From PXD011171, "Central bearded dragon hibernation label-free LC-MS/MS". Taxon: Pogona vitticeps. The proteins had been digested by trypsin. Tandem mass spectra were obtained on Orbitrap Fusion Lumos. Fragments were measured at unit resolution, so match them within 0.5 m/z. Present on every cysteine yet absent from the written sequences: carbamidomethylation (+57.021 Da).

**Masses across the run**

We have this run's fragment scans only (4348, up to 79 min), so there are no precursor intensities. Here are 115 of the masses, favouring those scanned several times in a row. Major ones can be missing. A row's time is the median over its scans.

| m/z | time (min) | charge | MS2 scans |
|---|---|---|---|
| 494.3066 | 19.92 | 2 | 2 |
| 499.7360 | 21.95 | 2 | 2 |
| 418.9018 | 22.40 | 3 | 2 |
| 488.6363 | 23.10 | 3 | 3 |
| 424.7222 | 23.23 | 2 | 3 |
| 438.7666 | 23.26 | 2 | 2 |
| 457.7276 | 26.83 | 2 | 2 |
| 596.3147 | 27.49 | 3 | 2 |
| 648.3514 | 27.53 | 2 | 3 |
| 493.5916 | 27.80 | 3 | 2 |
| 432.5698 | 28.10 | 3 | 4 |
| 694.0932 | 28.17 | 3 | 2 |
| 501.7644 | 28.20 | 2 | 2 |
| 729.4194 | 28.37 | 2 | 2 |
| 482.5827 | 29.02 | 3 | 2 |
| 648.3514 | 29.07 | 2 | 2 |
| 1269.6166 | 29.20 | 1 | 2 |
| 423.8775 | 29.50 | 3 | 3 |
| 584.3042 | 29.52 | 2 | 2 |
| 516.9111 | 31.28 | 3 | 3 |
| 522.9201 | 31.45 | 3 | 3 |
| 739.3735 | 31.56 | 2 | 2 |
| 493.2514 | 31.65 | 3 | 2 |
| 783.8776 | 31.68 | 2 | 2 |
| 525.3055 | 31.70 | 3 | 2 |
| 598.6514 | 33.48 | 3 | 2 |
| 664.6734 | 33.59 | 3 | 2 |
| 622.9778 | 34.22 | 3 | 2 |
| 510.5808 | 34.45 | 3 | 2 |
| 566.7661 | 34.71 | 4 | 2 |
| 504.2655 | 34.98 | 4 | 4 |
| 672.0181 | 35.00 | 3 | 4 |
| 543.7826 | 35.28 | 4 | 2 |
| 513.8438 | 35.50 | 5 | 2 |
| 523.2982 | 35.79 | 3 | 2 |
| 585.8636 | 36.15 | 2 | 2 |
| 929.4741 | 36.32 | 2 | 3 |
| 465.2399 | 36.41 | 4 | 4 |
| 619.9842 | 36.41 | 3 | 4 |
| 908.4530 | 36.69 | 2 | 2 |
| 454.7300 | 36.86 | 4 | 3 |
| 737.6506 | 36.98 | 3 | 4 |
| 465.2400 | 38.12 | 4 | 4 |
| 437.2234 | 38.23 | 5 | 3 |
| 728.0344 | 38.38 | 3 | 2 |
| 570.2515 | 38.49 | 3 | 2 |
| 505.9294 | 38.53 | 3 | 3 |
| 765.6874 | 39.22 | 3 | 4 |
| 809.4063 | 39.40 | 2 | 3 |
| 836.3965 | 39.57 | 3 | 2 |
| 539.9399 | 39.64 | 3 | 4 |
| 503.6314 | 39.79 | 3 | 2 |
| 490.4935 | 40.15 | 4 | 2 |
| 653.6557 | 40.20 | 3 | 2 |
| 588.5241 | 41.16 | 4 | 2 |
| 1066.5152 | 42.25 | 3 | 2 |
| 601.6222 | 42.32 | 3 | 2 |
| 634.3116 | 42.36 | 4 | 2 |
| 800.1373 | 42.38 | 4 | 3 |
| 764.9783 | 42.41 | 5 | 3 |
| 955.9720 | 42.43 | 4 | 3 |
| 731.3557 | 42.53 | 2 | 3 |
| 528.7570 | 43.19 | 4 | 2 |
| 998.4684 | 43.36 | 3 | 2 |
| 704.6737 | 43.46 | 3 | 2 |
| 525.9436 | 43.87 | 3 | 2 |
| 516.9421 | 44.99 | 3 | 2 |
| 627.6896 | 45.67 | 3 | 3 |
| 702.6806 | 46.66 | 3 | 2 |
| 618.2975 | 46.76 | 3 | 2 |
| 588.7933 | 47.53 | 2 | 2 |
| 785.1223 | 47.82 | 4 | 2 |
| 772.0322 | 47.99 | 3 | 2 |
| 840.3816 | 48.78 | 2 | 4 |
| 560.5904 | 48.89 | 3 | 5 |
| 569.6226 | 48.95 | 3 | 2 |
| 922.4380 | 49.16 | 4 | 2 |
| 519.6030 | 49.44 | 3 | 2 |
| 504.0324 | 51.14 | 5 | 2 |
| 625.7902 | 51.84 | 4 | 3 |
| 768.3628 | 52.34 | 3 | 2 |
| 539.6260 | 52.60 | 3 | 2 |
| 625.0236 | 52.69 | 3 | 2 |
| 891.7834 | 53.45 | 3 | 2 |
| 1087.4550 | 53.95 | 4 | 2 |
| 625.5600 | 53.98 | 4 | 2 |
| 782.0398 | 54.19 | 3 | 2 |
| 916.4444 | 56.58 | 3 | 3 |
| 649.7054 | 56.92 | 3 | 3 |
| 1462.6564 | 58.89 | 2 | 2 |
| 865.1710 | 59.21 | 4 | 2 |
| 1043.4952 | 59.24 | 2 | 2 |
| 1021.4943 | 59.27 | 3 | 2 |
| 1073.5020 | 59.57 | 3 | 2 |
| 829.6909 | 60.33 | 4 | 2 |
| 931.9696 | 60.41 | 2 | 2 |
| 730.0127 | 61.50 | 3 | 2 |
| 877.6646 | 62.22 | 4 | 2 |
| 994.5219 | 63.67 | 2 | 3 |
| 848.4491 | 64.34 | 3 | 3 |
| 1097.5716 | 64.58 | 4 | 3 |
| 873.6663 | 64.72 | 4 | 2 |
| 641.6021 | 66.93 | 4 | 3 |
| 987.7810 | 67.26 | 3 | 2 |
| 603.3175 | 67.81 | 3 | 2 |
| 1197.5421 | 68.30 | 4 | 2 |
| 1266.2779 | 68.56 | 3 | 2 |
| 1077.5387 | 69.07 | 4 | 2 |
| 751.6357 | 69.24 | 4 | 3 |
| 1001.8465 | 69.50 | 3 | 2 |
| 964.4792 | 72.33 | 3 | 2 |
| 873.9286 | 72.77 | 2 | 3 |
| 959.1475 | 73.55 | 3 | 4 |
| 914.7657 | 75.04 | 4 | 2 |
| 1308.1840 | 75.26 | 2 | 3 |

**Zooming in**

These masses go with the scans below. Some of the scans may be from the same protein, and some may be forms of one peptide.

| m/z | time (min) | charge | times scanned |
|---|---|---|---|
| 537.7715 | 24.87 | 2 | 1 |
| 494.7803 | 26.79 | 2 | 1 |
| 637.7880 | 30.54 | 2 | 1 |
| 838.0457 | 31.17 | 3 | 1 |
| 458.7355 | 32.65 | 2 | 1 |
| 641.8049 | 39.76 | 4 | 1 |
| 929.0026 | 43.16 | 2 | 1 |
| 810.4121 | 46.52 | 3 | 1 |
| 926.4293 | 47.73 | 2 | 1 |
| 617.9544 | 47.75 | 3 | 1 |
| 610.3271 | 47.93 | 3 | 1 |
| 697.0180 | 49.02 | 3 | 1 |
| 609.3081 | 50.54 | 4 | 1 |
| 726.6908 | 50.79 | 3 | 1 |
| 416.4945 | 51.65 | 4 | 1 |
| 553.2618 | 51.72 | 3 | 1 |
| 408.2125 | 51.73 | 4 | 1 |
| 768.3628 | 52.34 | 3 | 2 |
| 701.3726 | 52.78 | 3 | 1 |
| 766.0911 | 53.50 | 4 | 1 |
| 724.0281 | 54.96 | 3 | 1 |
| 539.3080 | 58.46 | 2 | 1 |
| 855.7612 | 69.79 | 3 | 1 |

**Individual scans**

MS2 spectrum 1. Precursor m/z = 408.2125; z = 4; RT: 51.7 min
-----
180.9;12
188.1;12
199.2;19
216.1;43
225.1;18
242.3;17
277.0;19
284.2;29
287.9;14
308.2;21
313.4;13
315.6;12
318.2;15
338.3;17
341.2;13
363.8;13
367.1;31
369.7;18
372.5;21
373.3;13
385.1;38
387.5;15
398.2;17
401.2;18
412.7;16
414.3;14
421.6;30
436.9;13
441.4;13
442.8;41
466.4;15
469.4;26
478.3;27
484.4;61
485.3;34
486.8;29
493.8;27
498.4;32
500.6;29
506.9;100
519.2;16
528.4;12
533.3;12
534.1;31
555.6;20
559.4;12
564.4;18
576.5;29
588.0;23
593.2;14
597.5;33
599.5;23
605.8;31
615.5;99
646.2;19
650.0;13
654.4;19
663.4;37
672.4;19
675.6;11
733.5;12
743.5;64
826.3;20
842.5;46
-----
Peak identities: 506.9: y9++; 615.5: y5; 743.5: y6; 484.4: y4; 842.5: y7; 216.1: b2; 421.6: y7++; 284.2: y2; 478.3: y8++; 672.4: y12++; 199.2: b2-NH3; 564.4: y10++; 338.3: b7++ or y9+++; 733.5: b14-H2O++
Proposed sequence: TNADTDGLVKMLSHK
Match probability: 99%
Protein: Dihydrolipoyl dehydrogenase (DLD, A0A6J0SFW3)

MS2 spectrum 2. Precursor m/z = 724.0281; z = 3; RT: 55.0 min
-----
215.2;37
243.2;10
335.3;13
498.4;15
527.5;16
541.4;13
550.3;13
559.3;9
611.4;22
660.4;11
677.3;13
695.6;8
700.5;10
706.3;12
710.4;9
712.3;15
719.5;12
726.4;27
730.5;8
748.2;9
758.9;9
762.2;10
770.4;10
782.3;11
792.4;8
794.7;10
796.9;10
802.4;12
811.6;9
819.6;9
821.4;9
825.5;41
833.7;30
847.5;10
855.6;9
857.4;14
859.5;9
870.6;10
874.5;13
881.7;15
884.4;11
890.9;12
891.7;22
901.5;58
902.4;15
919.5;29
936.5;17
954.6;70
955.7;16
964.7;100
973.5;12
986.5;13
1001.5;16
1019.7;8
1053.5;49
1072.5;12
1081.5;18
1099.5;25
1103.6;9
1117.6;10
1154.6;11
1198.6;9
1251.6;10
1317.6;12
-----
Peak identities: 964.7: y17++; 954.6: y8; 901.5: b8-H2O; 1053.5: y9; 825.5: y7; 215.2: a2; 833.7: y15++; 919.5: b8; 726.4: y6; 611.4: y5; 955.7: y8 iso1; 527.5: y9++; 498.4: y4; 335.3: y3; 1154.6: y10; 1117.6: b10; 1251.6: y11; 243.2: b2; 1198.6: b11-H2O; 559.3: b10++; 730.5: b6-H2O
Proposed sequence: EIFDSRGNPTVEVDLYTSK
Match probability: 99%
Protein: phosphopyruvate hydratase (LOC110073260, A0A6J0SSP7)

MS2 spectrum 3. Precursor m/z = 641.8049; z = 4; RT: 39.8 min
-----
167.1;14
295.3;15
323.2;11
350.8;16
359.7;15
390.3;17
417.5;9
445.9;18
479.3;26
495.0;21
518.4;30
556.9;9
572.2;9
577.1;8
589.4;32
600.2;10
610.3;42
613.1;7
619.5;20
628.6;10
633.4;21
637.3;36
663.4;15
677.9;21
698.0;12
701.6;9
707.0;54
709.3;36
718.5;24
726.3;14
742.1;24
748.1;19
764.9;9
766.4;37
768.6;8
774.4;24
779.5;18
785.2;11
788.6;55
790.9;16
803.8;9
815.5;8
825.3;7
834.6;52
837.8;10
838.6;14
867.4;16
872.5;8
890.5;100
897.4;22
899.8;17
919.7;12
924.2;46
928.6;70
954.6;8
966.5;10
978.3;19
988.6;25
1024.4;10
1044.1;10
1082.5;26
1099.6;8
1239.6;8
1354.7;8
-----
Peak identities: nothing assigned
Proposed sequence: none found

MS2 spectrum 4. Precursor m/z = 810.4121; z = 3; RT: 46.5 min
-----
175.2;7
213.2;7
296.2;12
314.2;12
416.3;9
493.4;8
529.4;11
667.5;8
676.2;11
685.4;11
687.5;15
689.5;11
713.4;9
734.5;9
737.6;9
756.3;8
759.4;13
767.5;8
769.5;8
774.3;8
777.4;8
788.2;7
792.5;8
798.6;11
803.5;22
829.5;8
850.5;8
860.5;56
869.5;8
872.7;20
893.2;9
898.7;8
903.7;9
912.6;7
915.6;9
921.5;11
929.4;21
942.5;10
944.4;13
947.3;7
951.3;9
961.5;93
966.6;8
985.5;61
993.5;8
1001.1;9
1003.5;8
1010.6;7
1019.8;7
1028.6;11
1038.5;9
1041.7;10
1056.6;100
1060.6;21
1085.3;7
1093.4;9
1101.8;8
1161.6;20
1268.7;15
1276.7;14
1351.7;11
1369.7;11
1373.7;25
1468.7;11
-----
Peak identities: 1056.6: b10; 961.5: y8; 985.5: b9; 860.5: y7; 1373.7: y12; 803.5: y6; 1060.6: y9; 1161.6: y10; 687.5: y12++; 1268.7: b12; 1276.7: y11; 944.4: y8-NH3; 689.5: y5; 1028.6: a10; 685.4: b13++; 1468.7: b14; 1369.7: b13; 1351.7: b13-H2O; 529.4: y4; 416.3: y3; 1038.5: y19++ or b10-H2O; 493.4: b4-H2O or b9++; 769.5: b7; 175.2: y1
Proposed sequence: LIQRGSNTDAPDTVTGNCLLQR
Match probability: 99%
Protein: Rabankyrin-5 (ANKFY1, A0A6J0V6E0)

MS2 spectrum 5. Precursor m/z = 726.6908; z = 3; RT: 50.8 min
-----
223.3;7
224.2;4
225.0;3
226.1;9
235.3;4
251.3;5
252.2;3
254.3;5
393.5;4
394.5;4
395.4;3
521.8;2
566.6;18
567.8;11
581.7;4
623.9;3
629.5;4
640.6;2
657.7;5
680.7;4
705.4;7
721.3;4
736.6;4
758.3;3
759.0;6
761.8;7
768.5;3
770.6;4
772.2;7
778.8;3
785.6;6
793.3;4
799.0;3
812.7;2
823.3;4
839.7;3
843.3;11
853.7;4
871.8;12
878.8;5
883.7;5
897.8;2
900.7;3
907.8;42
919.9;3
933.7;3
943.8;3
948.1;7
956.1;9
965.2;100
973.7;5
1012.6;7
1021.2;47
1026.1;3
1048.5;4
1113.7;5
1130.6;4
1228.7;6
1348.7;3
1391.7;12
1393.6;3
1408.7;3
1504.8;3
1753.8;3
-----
Peak identities: 1021.2: y18++; 1391.7: y12-NH3; 843.3: y14++; 785.6: y7; 1048.5: b9; 1130.6: y10; 900.7: y8; 1408.7: y12; 768.5: y7-NH3; 1393.6: b12
Proposed sequence: HIDGAYIYDTEDQVGRAVR
Match probability: 50%
Alternatives: HIDGAYLYDTEDQVGRAVR (prob. 50%)
Leucine and isoleucine cannot be told apart here.
Protein: Aldo-keto reductase family 1 member C3-like isoform X1 (LOC110071445, A0ABM5GE16)

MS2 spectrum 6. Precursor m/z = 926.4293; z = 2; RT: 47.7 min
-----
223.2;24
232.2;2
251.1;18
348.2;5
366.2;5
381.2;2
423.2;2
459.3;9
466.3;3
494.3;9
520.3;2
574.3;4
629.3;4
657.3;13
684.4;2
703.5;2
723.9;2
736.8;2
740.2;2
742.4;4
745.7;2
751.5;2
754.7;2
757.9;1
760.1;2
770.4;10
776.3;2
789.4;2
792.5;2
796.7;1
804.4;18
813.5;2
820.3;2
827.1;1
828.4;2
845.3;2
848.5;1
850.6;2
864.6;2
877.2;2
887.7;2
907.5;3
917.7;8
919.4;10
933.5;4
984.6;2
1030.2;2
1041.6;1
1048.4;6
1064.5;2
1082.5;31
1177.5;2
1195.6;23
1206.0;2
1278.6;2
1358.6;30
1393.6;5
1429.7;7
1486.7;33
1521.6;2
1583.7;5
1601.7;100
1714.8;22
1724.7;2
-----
Peak identities: 1601.7: y14; 1486.7: y13; 1082.5: y9; 1358.6: y11; 223.2: a2; 1195.6: y10; 1714.8: y15; 804.4: y7; 251.1: b2; 657.3: b6; 770.4: b7; 919.4: y8; 494.3: b5; 459.3: y4; 917.7: precursor-H2O++; 1429.7: y12; 1048.4: b9; 1583.7: y14-H2O; 366.2: b3; 348.2: b3-H2O; 1393.6: b12; 574.3: y5; 629.3: a6; 933.5: b8; 742.4: a7; 466.3: a5; 703.5: y6; 1064.5: y9-H2O; 792.5: y14-H2O++; 423.2: b4; 1177.5: y10-H2O; 1521.6: b13; 232.2: y2; 1278.6: b11
Proposed sequence: HIDGAYIYDTEDQVGR
Match probability: 50%
Alternatives: HIDGAYLYDTEDQVGR (prob. 50%)
Leucine and isoleucine cannot be told apart here.
Protein: Aldo-keto reductase family 1 member C3-like isoform X1 (LOC110071445, A0ABM5GE16)

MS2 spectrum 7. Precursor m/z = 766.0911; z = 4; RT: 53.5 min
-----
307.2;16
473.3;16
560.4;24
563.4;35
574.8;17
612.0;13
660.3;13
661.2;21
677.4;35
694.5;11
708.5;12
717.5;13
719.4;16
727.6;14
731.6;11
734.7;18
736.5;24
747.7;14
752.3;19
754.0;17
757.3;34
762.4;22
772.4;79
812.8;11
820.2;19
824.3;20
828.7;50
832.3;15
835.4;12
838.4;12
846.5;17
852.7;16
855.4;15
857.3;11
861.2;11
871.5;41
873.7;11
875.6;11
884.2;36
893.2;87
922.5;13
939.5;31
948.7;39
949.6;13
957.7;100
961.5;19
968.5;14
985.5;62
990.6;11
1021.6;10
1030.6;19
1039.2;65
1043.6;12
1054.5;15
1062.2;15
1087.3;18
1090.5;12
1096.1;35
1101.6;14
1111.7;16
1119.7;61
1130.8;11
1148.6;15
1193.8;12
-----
Peak identities: 957.7: y16++; 893.2: y15++; 772.4: b7; 1039.2: y17++; 985.5: b9; 1119.7: b19++; 828.7: y14++; 871.5: b8; 563.4: y5; 1096.1: y18++; 677.4: y6; 939.5: y8; 560.4: b5; 736.5: y12++; 824.3: y7; 574.8: b10++; 473.3: b4; 307.2: y2; 1054.5: y9; 1148.6: b10; 1062.2: b18++; 968.5: b9-NH3; 660.3: y6-NH3
Proposed sequence: KMNVSPDVNYEELARCTDDFNGAQCK
Match probability: 99%
Protein: 26S proteasome regulatory subunit 6A (PSMC3, A0A6J0U341)

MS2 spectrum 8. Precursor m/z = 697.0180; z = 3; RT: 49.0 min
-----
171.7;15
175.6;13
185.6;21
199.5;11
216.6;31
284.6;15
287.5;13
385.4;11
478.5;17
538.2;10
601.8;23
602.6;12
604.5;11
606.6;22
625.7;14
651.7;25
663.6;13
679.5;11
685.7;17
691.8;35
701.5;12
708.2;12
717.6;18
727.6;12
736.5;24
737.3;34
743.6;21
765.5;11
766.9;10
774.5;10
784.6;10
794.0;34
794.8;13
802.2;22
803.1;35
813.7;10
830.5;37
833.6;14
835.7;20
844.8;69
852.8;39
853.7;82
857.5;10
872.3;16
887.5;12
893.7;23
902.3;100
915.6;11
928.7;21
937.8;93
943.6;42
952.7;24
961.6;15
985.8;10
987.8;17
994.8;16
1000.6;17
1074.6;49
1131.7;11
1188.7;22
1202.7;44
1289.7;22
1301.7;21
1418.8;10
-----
Against scan 1, this peptide measures about 459.21 Da heavier. Moved by the same mass: scan 1's y2 to 743.6 (y6 here), y4 to 943.6 (y8 here), y5 to 1074.6 (y9 here), y6 to 1202.7 (y10 here), y7 to 1301.7 (y11 here).
Peak identities: 902.3: y16++; 937.8: y17++; 844.8: y15++; 1074.6: y9; 1202.7: y10; 943.6: y8; 830.5: y7; 794.0: y14++; 651.7: y11++; 736.5: y13++; 601.8: y10++ or y16+++; 606.6: y5; 743.6: y6; 928.7: y17-H2O++; 1301.7: y11; 835.7: y15-H2O++; 478.5: y4; 994.8: y18++; 625.7: y17+++; 663.6: y18+++; 708.2: y12++; 887.5: b9; 985.8: y18-H2O++; 538.2: y9++ or b15+++
Proposed sequence: TNADTDGLVKMLSHKSTDR
Match probability: 99%
Protein: Dihydrolipoyl dehydrogenase (DLD, A0A6J0SFW3)

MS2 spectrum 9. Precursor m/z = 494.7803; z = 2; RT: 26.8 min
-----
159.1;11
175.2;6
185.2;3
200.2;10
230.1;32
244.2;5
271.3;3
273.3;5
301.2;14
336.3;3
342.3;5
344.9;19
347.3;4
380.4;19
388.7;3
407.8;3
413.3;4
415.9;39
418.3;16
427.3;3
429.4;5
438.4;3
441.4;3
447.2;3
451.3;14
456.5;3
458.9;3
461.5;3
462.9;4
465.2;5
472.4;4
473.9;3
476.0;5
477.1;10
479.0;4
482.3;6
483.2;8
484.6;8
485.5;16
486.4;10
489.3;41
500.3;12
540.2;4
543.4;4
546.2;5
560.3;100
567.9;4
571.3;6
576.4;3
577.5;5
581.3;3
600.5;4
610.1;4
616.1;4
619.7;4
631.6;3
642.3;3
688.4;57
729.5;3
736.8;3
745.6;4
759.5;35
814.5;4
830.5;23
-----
Peak identities: 560.3: y6; 688.4: y7; 489.3: y5; 415.9: y9++; 759.5: y8; 230.1: b3; 830.5: y9; 380.4: y8++; 344.9: y7++; 418.3: y4; 301.2: b4; 451.3: y10++; 500.3: b6; 159.1: b2; 571.3: b7; 482.3: b6-H2O; 175.2: y1; 273.3: a4; 429.4: b5; 347.3: y3; 814.5: b10; 642.3: b8
Proposed sequence: SAAAKAAAATR
Match probability: 99%
Protein: High mobility group protein B3 (HMGB3, A0A6J0U7J6)

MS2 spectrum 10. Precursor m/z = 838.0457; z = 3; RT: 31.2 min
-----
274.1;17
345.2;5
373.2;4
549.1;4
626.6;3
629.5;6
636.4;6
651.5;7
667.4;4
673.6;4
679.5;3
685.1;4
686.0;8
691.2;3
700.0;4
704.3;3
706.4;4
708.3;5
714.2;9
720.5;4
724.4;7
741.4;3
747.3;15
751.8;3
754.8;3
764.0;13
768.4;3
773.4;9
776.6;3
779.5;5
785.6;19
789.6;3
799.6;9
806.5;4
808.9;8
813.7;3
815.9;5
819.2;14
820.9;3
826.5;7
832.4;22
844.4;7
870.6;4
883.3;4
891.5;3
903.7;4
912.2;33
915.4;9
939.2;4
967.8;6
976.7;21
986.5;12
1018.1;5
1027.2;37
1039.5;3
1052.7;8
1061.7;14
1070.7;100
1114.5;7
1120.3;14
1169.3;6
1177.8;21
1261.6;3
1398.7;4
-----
Peak identities: 1070.7: y19++; 1027.2: y18++; 912.2: y16++; 832.4: precursor-H2O+++; 1177.8: y21++; 976.7: y17++; 785.6: y21+++; 274.1: b3; 747.3: b8; 1120.3: y20++; 1061.7: y19-H2O++; 819.2: y14++; 764.0: b14++; 986.5: y9; 799.6: b15++; 714.2: y19+++; 773.4: y6; 915.4: y8; 1114.5: y10; 844.4: y7; 636.4: y5; 345.2: a4; 373.2: b4; 700.0: b13++; 870.6: b17++; 1398.7: b13; 768.4: y13++; 1261.6: b12; 1039.5: b20++
Proposed sequence: SADVSTEGETRQHQAAAHSNMER
Match probability: 99%
Protein: Xin actin-binding repeat-containing protein 2 isoform X1 (XIRP2, A0ABM5EXT8)

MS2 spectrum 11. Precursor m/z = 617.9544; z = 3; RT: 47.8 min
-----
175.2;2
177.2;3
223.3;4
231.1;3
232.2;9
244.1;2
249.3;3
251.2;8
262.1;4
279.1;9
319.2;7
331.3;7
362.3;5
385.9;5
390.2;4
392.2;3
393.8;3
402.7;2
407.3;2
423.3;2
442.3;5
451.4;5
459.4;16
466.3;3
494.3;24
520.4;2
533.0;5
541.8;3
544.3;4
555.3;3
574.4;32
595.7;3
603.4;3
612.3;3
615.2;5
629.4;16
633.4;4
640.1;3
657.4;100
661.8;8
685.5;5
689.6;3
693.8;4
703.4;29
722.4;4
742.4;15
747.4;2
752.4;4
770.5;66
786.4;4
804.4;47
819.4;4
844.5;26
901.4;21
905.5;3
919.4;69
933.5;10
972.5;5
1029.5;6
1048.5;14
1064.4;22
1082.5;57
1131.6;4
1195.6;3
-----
Peak identities: 657.4: b6; 919.4: y8; 770.5: b7; 1082.5: y9; 804.4: y7; 574.4: y5; 703.4: y6; 494.3: b5; 1064.4: y9-H2O; 901.4: y8-H2O; 459.4: y4; 629.4: a6; 742.4: a7; 1048.5: b9; 933.5: b8; 232.2: y2; 251.2: b2; 331.3: y3; 385.9: b7++; 442.3: y4-NH3; 685.5: y6-H2O; 786.4: y7-H2O; 1131.6: b10-H2O; 223.3: a2; 541.8: y9++; 466.3: a5; 640.1: b11++; 1195.6: y10; 423.3: b4; 175.2: y1
Proposed sequence: HIDGAYIYDTEDQVGR
Match probability: 50%
Alternatives: HIDGAYLYDTEDQVGR (prob. 50%)
Leucine and isoleucine cannot be told apart here.
Protein: Aldo-keto reductase family 1 member C3-like isoform X1 (LOC110071445, A0ABM5GE16)

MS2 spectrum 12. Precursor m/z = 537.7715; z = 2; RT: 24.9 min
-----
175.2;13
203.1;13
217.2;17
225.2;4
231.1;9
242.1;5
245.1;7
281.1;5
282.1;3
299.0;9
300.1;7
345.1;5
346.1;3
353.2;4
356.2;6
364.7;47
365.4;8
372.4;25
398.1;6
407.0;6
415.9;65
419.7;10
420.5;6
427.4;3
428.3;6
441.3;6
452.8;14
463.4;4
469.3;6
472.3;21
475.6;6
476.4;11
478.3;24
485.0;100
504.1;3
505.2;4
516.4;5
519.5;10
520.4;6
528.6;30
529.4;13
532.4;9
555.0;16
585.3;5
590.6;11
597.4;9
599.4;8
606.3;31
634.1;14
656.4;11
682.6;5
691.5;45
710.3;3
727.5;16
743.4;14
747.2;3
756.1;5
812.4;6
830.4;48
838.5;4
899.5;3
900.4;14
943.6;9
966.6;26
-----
Relative to scan 8, this peptide measures about 1014.50 Da lighter. Recurring here: scan 8's y4, y5, y6, y7 and y8.
Peak identities: 415.9: y7++; 830.4: y7; 606.3: y5; 528.6: precursor-H2O++; 372.4: y6++; 478.3: y4; 472.3: y8++; 217.2: a2; 743.4: y6; 900.4: b8; 175.2: y1; 656.4: a6; 943.6: y8; 597.4: b5; 245.1: b2; 441.3: a4; 469.3: b4; 812.4: y7-H2O
Proposed sequence: MLSHKSTDR
Match probability: 99%
Protein: Dihydrolipoyl dehydrogenase (DLD, A0A6J0SFW3)

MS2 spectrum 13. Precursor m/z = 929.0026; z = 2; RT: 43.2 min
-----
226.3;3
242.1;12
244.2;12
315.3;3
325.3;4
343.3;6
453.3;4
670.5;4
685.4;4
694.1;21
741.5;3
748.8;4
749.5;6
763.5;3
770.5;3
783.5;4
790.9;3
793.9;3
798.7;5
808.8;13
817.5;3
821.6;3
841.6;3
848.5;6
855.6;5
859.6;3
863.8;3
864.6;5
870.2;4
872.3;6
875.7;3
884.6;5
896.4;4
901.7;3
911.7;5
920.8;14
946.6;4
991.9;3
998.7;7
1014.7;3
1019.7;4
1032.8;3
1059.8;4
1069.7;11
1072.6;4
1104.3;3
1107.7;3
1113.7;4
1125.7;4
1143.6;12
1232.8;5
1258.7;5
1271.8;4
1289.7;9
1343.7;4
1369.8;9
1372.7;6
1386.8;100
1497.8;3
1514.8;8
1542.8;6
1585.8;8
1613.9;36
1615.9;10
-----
Peak identities: 1386.8: y13; 1613.9: b15; 694.1: y13++; 920.8: precursor-NH3++; 808.8: y15++; 244.2: y2; 242.1: b2; 1069.7: y10; 1615.9: y15; 1369.8: y13-NH3; 1289.7: y12; 1585.8: a15; 1514.8: y14; 998.7: y9; 1542.8: b14; 343.3: b3; 884.6: y8; 1232.8: y11; 1343.7: b12; 1271.8: y12-H2O; 783.5: y7; 670.5: y6; 453.3: b4-H2O; 325.3: b3-H2O; 770.5: b7-H2O; 1497.8: y14-NH3; 859.6: b8; 226.3: y2-H2O
Proposed sequence: IQTQPGYANTLRQAAPK
Match probability: 99%
Protein: Solute carrier family 25 member 3 (SLC25A3, A0A6J0UIA8)

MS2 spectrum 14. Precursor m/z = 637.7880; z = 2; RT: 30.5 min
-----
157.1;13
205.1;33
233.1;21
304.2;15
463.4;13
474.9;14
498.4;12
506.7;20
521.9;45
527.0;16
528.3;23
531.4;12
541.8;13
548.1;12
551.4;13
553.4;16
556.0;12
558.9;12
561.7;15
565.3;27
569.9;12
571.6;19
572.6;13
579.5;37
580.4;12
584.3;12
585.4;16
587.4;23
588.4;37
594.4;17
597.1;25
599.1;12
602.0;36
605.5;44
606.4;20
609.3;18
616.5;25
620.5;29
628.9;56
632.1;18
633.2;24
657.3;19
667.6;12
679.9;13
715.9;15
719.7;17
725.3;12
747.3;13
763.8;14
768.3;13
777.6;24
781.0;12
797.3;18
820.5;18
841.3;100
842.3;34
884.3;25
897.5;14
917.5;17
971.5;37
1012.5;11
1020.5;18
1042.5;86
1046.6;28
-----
Peak identities: 1042.5: y10; 628.9: precursor-H2O++; 521.9: y10++; 971.5: y9; 579.5: b11++; 205.1: a2; 587.4: y11++; 528.3: y5; 233.1: b2; 657.3: y6; 1020.5: b10; 304.2: b3; 747.3: b7; 768.3: y7-NH3
Proposed sequence: TMAEGKESEGHV
Match probability: 99%
Protein: peptidylprolyl isomerase (FKBP5, A0A6J0TT56)

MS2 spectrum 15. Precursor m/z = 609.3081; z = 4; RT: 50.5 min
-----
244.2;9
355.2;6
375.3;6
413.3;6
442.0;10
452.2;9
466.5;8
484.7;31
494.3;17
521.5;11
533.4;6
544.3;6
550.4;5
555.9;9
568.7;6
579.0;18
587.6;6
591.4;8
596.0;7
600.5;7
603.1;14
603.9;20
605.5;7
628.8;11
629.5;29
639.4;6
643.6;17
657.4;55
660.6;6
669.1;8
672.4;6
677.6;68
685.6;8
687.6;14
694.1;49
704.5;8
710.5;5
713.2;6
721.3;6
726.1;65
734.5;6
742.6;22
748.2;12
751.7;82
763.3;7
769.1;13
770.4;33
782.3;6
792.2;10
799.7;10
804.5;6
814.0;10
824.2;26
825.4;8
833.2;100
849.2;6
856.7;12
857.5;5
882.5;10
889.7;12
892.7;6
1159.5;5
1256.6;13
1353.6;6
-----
Peak identities: 833.2: y14++; 751.7: y13++; 657.4: b6; 694.1: y12++; 770.4: b7; 824.2: y14-H2O++; 742.6: y13-H2O++ or a7; 579.0: y10++; 643.6: y11++; 494.3: b5; 889.7: y15++; 521.5: y9++; 555.9: y14+++; 669.1: b18+++; 639.4: b6-H2O; 413.3: y3-H2O
Proposed sequence: HIDGAYIYDTEDQVGRAVRQK
Match probability: 50%
Alternatives: HIDGAYLYDTEDQVGRAVRQK (prob. 50%)
Leucine and isoleucine cannot be told apart here.
Protein: Aldo-keto reductase family 1 member C3-like isoform X1 (LOC110071445, A0ABM5GE16)

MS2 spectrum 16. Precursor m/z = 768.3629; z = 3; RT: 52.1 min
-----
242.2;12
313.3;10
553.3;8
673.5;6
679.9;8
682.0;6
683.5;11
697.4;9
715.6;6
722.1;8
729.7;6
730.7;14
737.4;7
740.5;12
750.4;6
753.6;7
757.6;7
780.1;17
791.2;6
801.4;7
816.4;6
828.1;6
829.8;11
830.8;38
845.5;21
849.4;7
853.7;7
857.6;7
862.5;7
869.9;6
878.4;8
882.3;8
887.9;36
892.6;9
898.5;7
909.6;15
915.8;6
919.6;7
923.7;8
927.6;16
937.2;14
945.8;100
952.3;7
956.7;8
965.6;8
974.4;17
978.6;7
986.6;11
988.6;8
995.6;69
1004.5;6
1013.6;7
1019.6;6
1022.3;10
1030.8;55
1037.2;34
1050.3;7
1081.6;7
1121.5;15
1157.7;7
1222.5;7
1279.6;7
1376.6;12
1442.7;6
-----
Peak identities: 1037.2: y17++; 845.5: y6; 974.4: y7; 927.6: b8; 1121.5: y8; 909.6: b8-H2O; 1376.6: y11; 988.6: y16++; 679.9: y11-H2O++; 553.3: y4; 1279.6: y10; 1222.5: y9; 1081.6: b10
Proposed sequence: ETPPRFAQPGTFEYEYSQR
Match probability: 99%
Protein: Splicing factor, proline- and glutamine-rich isoform X1 (SFPQ, A0A6J0UV14)

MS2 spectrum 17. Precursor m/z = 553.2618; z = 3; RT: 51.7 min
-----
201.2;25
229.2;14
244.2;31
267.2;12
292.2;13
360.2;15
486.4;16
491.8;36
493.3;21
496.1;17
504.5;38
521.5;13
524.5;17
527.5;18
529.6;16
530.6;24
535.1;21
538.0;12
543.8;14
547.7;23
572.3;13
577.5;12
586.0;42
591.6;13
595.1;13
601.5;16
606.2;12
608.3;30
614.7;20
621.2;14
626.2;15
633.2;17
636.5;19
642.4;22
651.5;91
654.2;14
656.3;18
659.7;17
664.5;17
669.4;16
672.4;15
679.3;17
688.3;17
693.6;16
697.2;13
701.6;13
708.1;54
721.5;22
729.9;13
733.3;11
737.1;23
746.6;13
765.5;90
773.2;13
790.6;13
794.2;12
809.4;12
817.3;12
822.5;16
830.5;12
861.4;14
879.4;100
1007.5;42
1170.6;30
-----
Peak identities: 879.4: y7; 651.5: y10++; 765.5: y12++; 708.1: y11++; 1007.5: y8; 586.0: y9++; 504.5: y8++; 244.2: b3; 608.3: y4; 1170.6: y9; 721.5: y5; 493.3: y3; 822.5: y6; 861.4: y7-H2O
Proposed sequence: GADIMYKGTIDCWK
Match probability: 99%
Protein: ADP/ATP translocase (SLC25A4, A0A6J0UGC9)

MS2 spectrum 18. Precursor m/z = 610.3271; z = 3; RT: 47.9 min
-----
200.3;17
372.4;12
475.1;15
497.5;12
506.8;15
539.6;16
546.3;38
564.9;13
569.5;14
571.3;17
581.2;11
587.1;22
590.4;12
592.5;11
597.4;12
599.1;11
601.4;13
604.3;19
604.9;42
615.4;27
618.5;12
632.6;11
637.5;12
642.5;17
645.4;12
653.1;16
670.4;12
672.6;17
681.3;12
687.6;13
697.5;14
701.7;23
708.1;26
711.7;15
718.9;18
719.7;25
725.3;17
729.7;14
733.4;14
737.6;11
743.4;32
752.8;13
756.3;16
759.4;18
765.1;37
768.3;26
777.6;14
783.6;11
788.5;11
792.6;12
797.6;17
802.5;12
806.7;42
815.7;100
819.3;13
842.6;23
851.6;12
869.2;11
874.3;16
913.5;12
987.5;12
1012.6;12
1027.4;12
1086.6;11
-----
Against scan 1, the neutral mass is about 199.14 Da heavier. The peaks in common include scan 1's y5, y6, y7, y9++ and y12++.
Peak identities: 815.7: y15++; 806.7: y15-H2O++; 765.1: y14++; 743.4: y6; 615.4: y5; 708.1: y13++; 842.6: y7; 672.6: y12++; 200.3: b2; 874.3: b9; 506.8: y9++; 601.4: b6; 372.4: y6++; 1012.6: y9; 987.5: b10; 597.4: y5-H2O; 1086.6: b11
Proposed sequence: AKTNADTDGLVKMLSHK
Match probability: 99%
Protein: Dihydrolipoyl dehydrogenase (DLD, A0A6J0SFW3)

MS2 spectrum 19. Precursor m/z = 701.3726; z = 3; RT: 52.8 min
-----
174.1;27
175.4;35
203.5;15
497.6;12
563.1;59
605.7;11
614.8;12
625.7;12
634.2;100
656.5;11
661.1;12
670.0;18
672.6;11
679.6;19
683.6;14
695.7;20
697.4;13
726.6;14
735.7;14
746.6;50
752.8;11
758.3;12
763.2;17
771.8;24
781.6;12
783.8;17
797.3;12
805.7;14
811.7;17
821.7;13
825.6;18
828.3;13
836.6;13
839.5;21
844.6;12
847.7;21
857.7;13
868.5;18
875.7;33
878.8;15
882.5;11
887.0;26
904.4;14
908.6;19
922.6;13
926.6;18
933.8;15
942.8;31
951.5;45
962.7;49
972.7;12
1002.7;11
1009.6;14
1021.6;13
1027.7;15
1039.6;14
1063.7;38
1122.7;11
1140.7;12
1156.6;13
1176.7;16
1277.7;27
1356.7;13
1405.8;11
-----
Peak identities: 746.6: y7; 962.7: y9; 951.5: y17++; 1063.7: y10; 875.7: y8; 942.8: y17-H2O++; 1277.7: y12; 695.7: precursor-H2O+++; 908.6: b8-H2O; 825.6: b7; 926.6: b8; 670.0: b12-H2O++; 1176.7: y11; 726.6: b13-H2O++; 735.7: b13++; 805.7: b15-H2O++; 1039.6: b9; 1356.7: b12; 857.7: y8-H2O; 836.6: y15++; 697.4: b6; 1140.7: b10; 614.8: b11++; 1405.8: y13; 672.6: y18+++; 1122.7: b10-H2O
Proposed sequence: SLETEHKTLTSEIASLQSK
Match probability: 99%
Protein: Dolichyl-diphosphooligosaccharide--protein glycosyltransferase subunit 1 (RPN1, A0A6J0U621)

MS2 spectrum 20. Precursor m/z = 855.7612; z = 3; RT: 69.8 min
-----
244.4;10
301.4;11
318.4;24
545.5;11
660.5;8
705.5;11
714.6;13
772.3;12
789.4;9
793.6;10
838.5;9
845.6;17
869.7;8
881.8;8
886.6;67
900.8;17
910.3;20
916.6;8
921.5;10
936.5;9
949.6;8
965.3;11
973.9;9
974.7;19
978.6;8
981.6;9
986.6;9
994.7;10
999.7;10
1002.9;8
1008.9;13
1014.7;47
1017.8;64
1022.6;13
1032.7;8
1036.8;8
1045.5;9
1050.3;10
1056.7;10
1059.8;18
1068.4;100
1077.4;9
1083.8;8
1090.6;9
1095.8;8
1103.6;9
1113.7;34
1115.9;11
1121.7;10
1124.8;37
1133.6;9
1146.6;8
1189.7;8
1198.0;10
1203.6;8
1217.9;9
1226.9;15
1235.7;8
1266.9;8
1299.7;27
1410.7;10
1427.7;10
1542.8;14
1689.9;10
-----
Peak identities: 1068.4: y18++; 886.6: y8; 1017.8: y17++; 1014.7: y9; 1124.8: y19++; 1113.7: y10; 1299.7: y11; 318.4: b3; 845.6: y14++; 900.8: y15-H2O++; 1226.9: y21++; 1542.8: y13; 714.6: y12++; 772.3: y13++; 301.4: y3; 1115.9: y19-H2O++; 545.5: y5; 965.3: y16-H2O++; 1121.7: b10-NH3; 1427.7: y12; 244.4: y2; 1689.9: y14; 789.4: y7; 973.9: y16++; 1217.9: y21-H2O++; 1095.8: y10-H2O; 660.5: y6; 1266.9: b11
Proposed sequence: LGFLTSEQFDQWVKPEDMLGPK
Match probability: 99%
Protein: Fumarate hydratase, mitochondrial (FH, A0A6J0VAM0)

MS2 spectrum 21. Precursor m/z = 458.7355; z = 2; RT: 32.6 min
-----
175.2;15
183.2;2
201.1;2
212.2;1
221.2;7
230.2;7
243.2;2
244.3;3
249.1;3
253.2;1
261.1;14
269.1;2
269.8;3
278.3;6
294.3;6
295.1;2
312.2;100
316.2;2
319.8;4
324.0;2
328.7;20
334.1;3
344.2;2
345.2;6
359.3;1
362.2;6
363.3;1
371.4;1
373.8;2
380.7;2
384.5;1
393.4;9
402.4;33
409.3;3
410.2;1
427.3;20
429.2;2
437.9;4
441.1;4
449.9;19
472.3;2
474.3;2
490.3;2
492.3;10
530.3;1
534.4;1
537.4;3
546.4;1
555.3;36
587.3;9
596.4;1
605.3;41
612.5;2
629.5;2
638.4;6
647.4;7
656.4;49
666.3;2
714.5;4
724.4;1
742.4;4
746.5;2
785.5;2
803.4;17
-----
Peak identities: 312.2: y2; 656.4: y5; 605.3: b5; 555.3: y4; 402.4: y6++; 328.7: y5++; 427.3: y3; 449.9: precursor-H2O++; 803.4: y6; 175.2: y1; 261.1: b2; 587.3: b5-H2O; 393.4: y6-H2O++; 278.3: y4++; 638.4: y5-H2O; 362.2: b3; 742.4: b6; 537.4: y4-H2O; 472.3: b4-H2O; 785.5: y6-H2O; 490.3: b4; 363.3: b3 iso1
Proposed sequence: [Acetyl]-AFTKDHR
Match probability: 99%
Protein: Aldo-keto reductase family 1 member C3-like isoform X1 (LOC110071445, A0ABM5GE16)

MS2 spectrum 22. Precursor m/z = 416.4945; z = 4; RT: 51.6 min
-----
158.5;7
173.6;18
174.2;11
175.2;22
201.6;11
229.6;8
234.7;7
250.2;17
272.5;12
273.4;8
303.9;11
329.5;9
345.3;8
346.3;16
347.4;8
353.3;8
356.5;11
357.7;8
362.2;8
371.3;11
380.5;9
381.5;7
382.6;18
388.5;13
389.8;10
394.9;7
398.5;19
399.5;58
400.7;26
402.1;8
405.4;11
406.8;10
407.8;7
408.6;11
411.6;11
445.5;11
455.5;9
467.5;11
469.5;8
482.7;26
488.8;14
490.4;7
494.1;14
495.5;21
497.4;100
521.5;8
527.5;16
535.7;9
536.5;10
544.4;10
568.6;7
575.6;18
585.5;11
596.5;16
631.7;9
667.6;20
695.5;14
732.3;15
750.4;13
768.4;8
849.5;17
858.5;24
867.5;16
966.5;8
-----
Peak identities: 497.4: y4; 858.5: y7; 175.2: y1; 667.6: y11++; 596.5: y5; 732.3: y12++; 494.1: y8++; 695.5: y6
Proposed sequence: TVEALYKYVVPKPR
Match probability: 99%
Protein: Solute carrier family 25 member 3 (SLC25A3, A0A6J0UIA8)

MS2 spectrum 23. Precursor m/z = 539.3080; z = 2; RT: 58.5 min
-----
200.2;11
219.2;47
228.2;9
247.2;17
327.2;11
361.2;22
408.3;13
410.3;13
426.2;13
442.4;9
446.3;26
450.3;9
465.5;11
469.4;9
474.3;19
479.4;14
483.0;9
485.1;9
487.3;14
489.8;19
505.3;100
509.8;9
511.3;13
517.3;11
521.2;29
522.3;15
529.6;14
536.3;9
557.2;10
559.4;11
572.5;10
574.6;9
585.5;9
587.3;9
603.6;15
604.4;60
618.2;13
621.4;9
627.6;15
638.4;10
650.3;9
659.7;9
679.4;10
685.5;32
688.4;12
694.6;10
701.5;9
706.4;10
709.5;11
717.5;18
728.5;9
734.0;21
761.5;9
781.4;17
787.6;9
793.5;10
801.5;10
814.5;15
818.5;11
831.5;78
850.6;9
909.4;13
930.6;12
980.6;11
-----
Peak identities: 505.3: y5; 831.5: y8; 604.4: y6; 219.2: a2; 446.3: a4; 361.2: b3; 474.3: b4; 717.5: y7; 247.2: b2; 814.5: y8-NH3; 408.3: y4; 930.6: y9; 709.5: b7-H2O; 587.3: y6-NH3
Proposed sequence: FVNIVPGFGK
Match probability: 99%
Protein: Ubiquitin-like FUBI-ribosomal protein eS30 fusion protein (FAU, A0A6J0SE60)

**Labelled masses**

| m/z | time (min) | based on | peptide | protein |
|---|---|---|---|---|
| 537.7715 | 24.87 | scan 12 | MLSHKSTDR | DLD |
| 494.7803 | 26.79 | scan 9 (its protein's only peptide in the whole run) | SAAAKAAAATR | HMGB3 (rests on one peptide) |
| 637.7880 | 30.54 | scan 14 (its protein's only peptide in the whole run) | TMAEGKESEGHV | FKBP5 (rests on one peptide) |
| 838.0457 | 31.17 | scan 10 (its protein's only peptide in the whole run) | SADVSTEGETRQHQAAAHSNMER | XIRP2 (rests on one peptide) |
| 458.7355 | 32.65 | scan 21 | [Acetyl]-AFTKDHR | Aldo-keto reductase family 1 member C3-like isoform X1 (A0ABM5GE16) |
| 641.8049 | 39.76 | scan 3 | no label | - |
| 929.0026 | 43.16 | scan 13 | IQTQPGYANTLRQAAPK | SLC25A3 |
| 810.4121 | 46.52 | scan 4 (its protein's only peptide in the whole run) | LIQRGSNTDAPDTVTGNCLLQR | ANKFY1 (rests on one peptide) |
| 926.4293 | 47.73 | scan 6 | HIDGAYIYDTEDQVGR (I or L uncertain) | Aldo-keto reductase family 1 member C3-like isoform X1 (A0ABM5GE16) |
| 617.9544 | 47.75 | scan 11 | HIDGAYIYDTEDQVGR (I or L uncertain) | Aldo-keto reductase family 1 member C3-like isoform X1 (A0ABM5GE16) |
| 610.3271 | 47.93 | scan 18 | AKTNADTDGLVKMLSHK | DLD |
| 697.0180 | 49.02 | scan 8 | TNADTDGLVKMLSHKSTDR | DLD |
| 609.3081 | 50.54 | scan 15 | HIDGAYIYDTEDQVGRAVRQK (I or L uncertain) | Aldo-keto reductase family 1 member C3-like isoform X1 (A0ABM5GE16) |
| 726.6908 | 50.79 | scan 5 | HIDGAYIYDTEDQVGRAVR (I or L uncertain) | Aldo-keto reductase family 1 member C3-like isoform X1 (A0ABM5GE16) |
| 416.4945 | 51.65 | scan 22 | TVEALYKYVVPKPR | SLC25A3 |
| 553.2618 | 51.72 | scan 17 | GADIMYKGTIDCWK | SLC25A4 |
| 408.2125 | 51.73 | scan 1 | TNADTDGLVKMLSHK | DLD |
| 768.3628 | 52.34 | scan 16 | ETPPRFAQPGTFEYEYSQR | SFPQ |
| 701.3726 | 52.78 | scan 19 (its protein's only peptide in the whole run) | SLETEHKTLTSEIASLQSK | RPN1 (rests on one peptide) |
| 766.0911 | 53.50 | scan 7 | KMNVSPDVNYEELARCTDDFNGAQCK | PSMC3 |
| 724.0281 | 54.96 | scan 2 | EIFDSRGNPTVEVDLYTSK | phosphopyruvate hydratase (A0A6J0SSP7) |
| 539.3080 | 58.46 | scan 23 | FVNIVPGFGK | FAU |
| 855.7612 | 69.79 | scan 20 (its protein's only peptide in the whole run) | LGFLTSEQFDQWVKPEDMLGPK | Fumarate hydratase, mitochondrial (A0A6J0VAM0) (rests on one peptide) |

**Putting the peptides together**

- Scans 1, 8, 12 and 18: 4 peptides of Dihydrolipoyl dehydrogenase (DLD, A0A6J0SFW3). These scans cover residues 428-448 of its 508 residues.
- Scans 5, 6, 11, 15 and 21: 4 peptides of Aldo-keto reductase family 1 member C3-like isoform X1 (LOC110071445, A0ABM5GE16). These scans cover residues 2-8 and 49-69 of its 323 residues.
- Scans 13 and 22: 2 peptides of Solute carrier family 25 member 3 (SLC25A3, A0A6J0UIA8). These scans cover residues 189-205 and 240-253 of its 361 residues.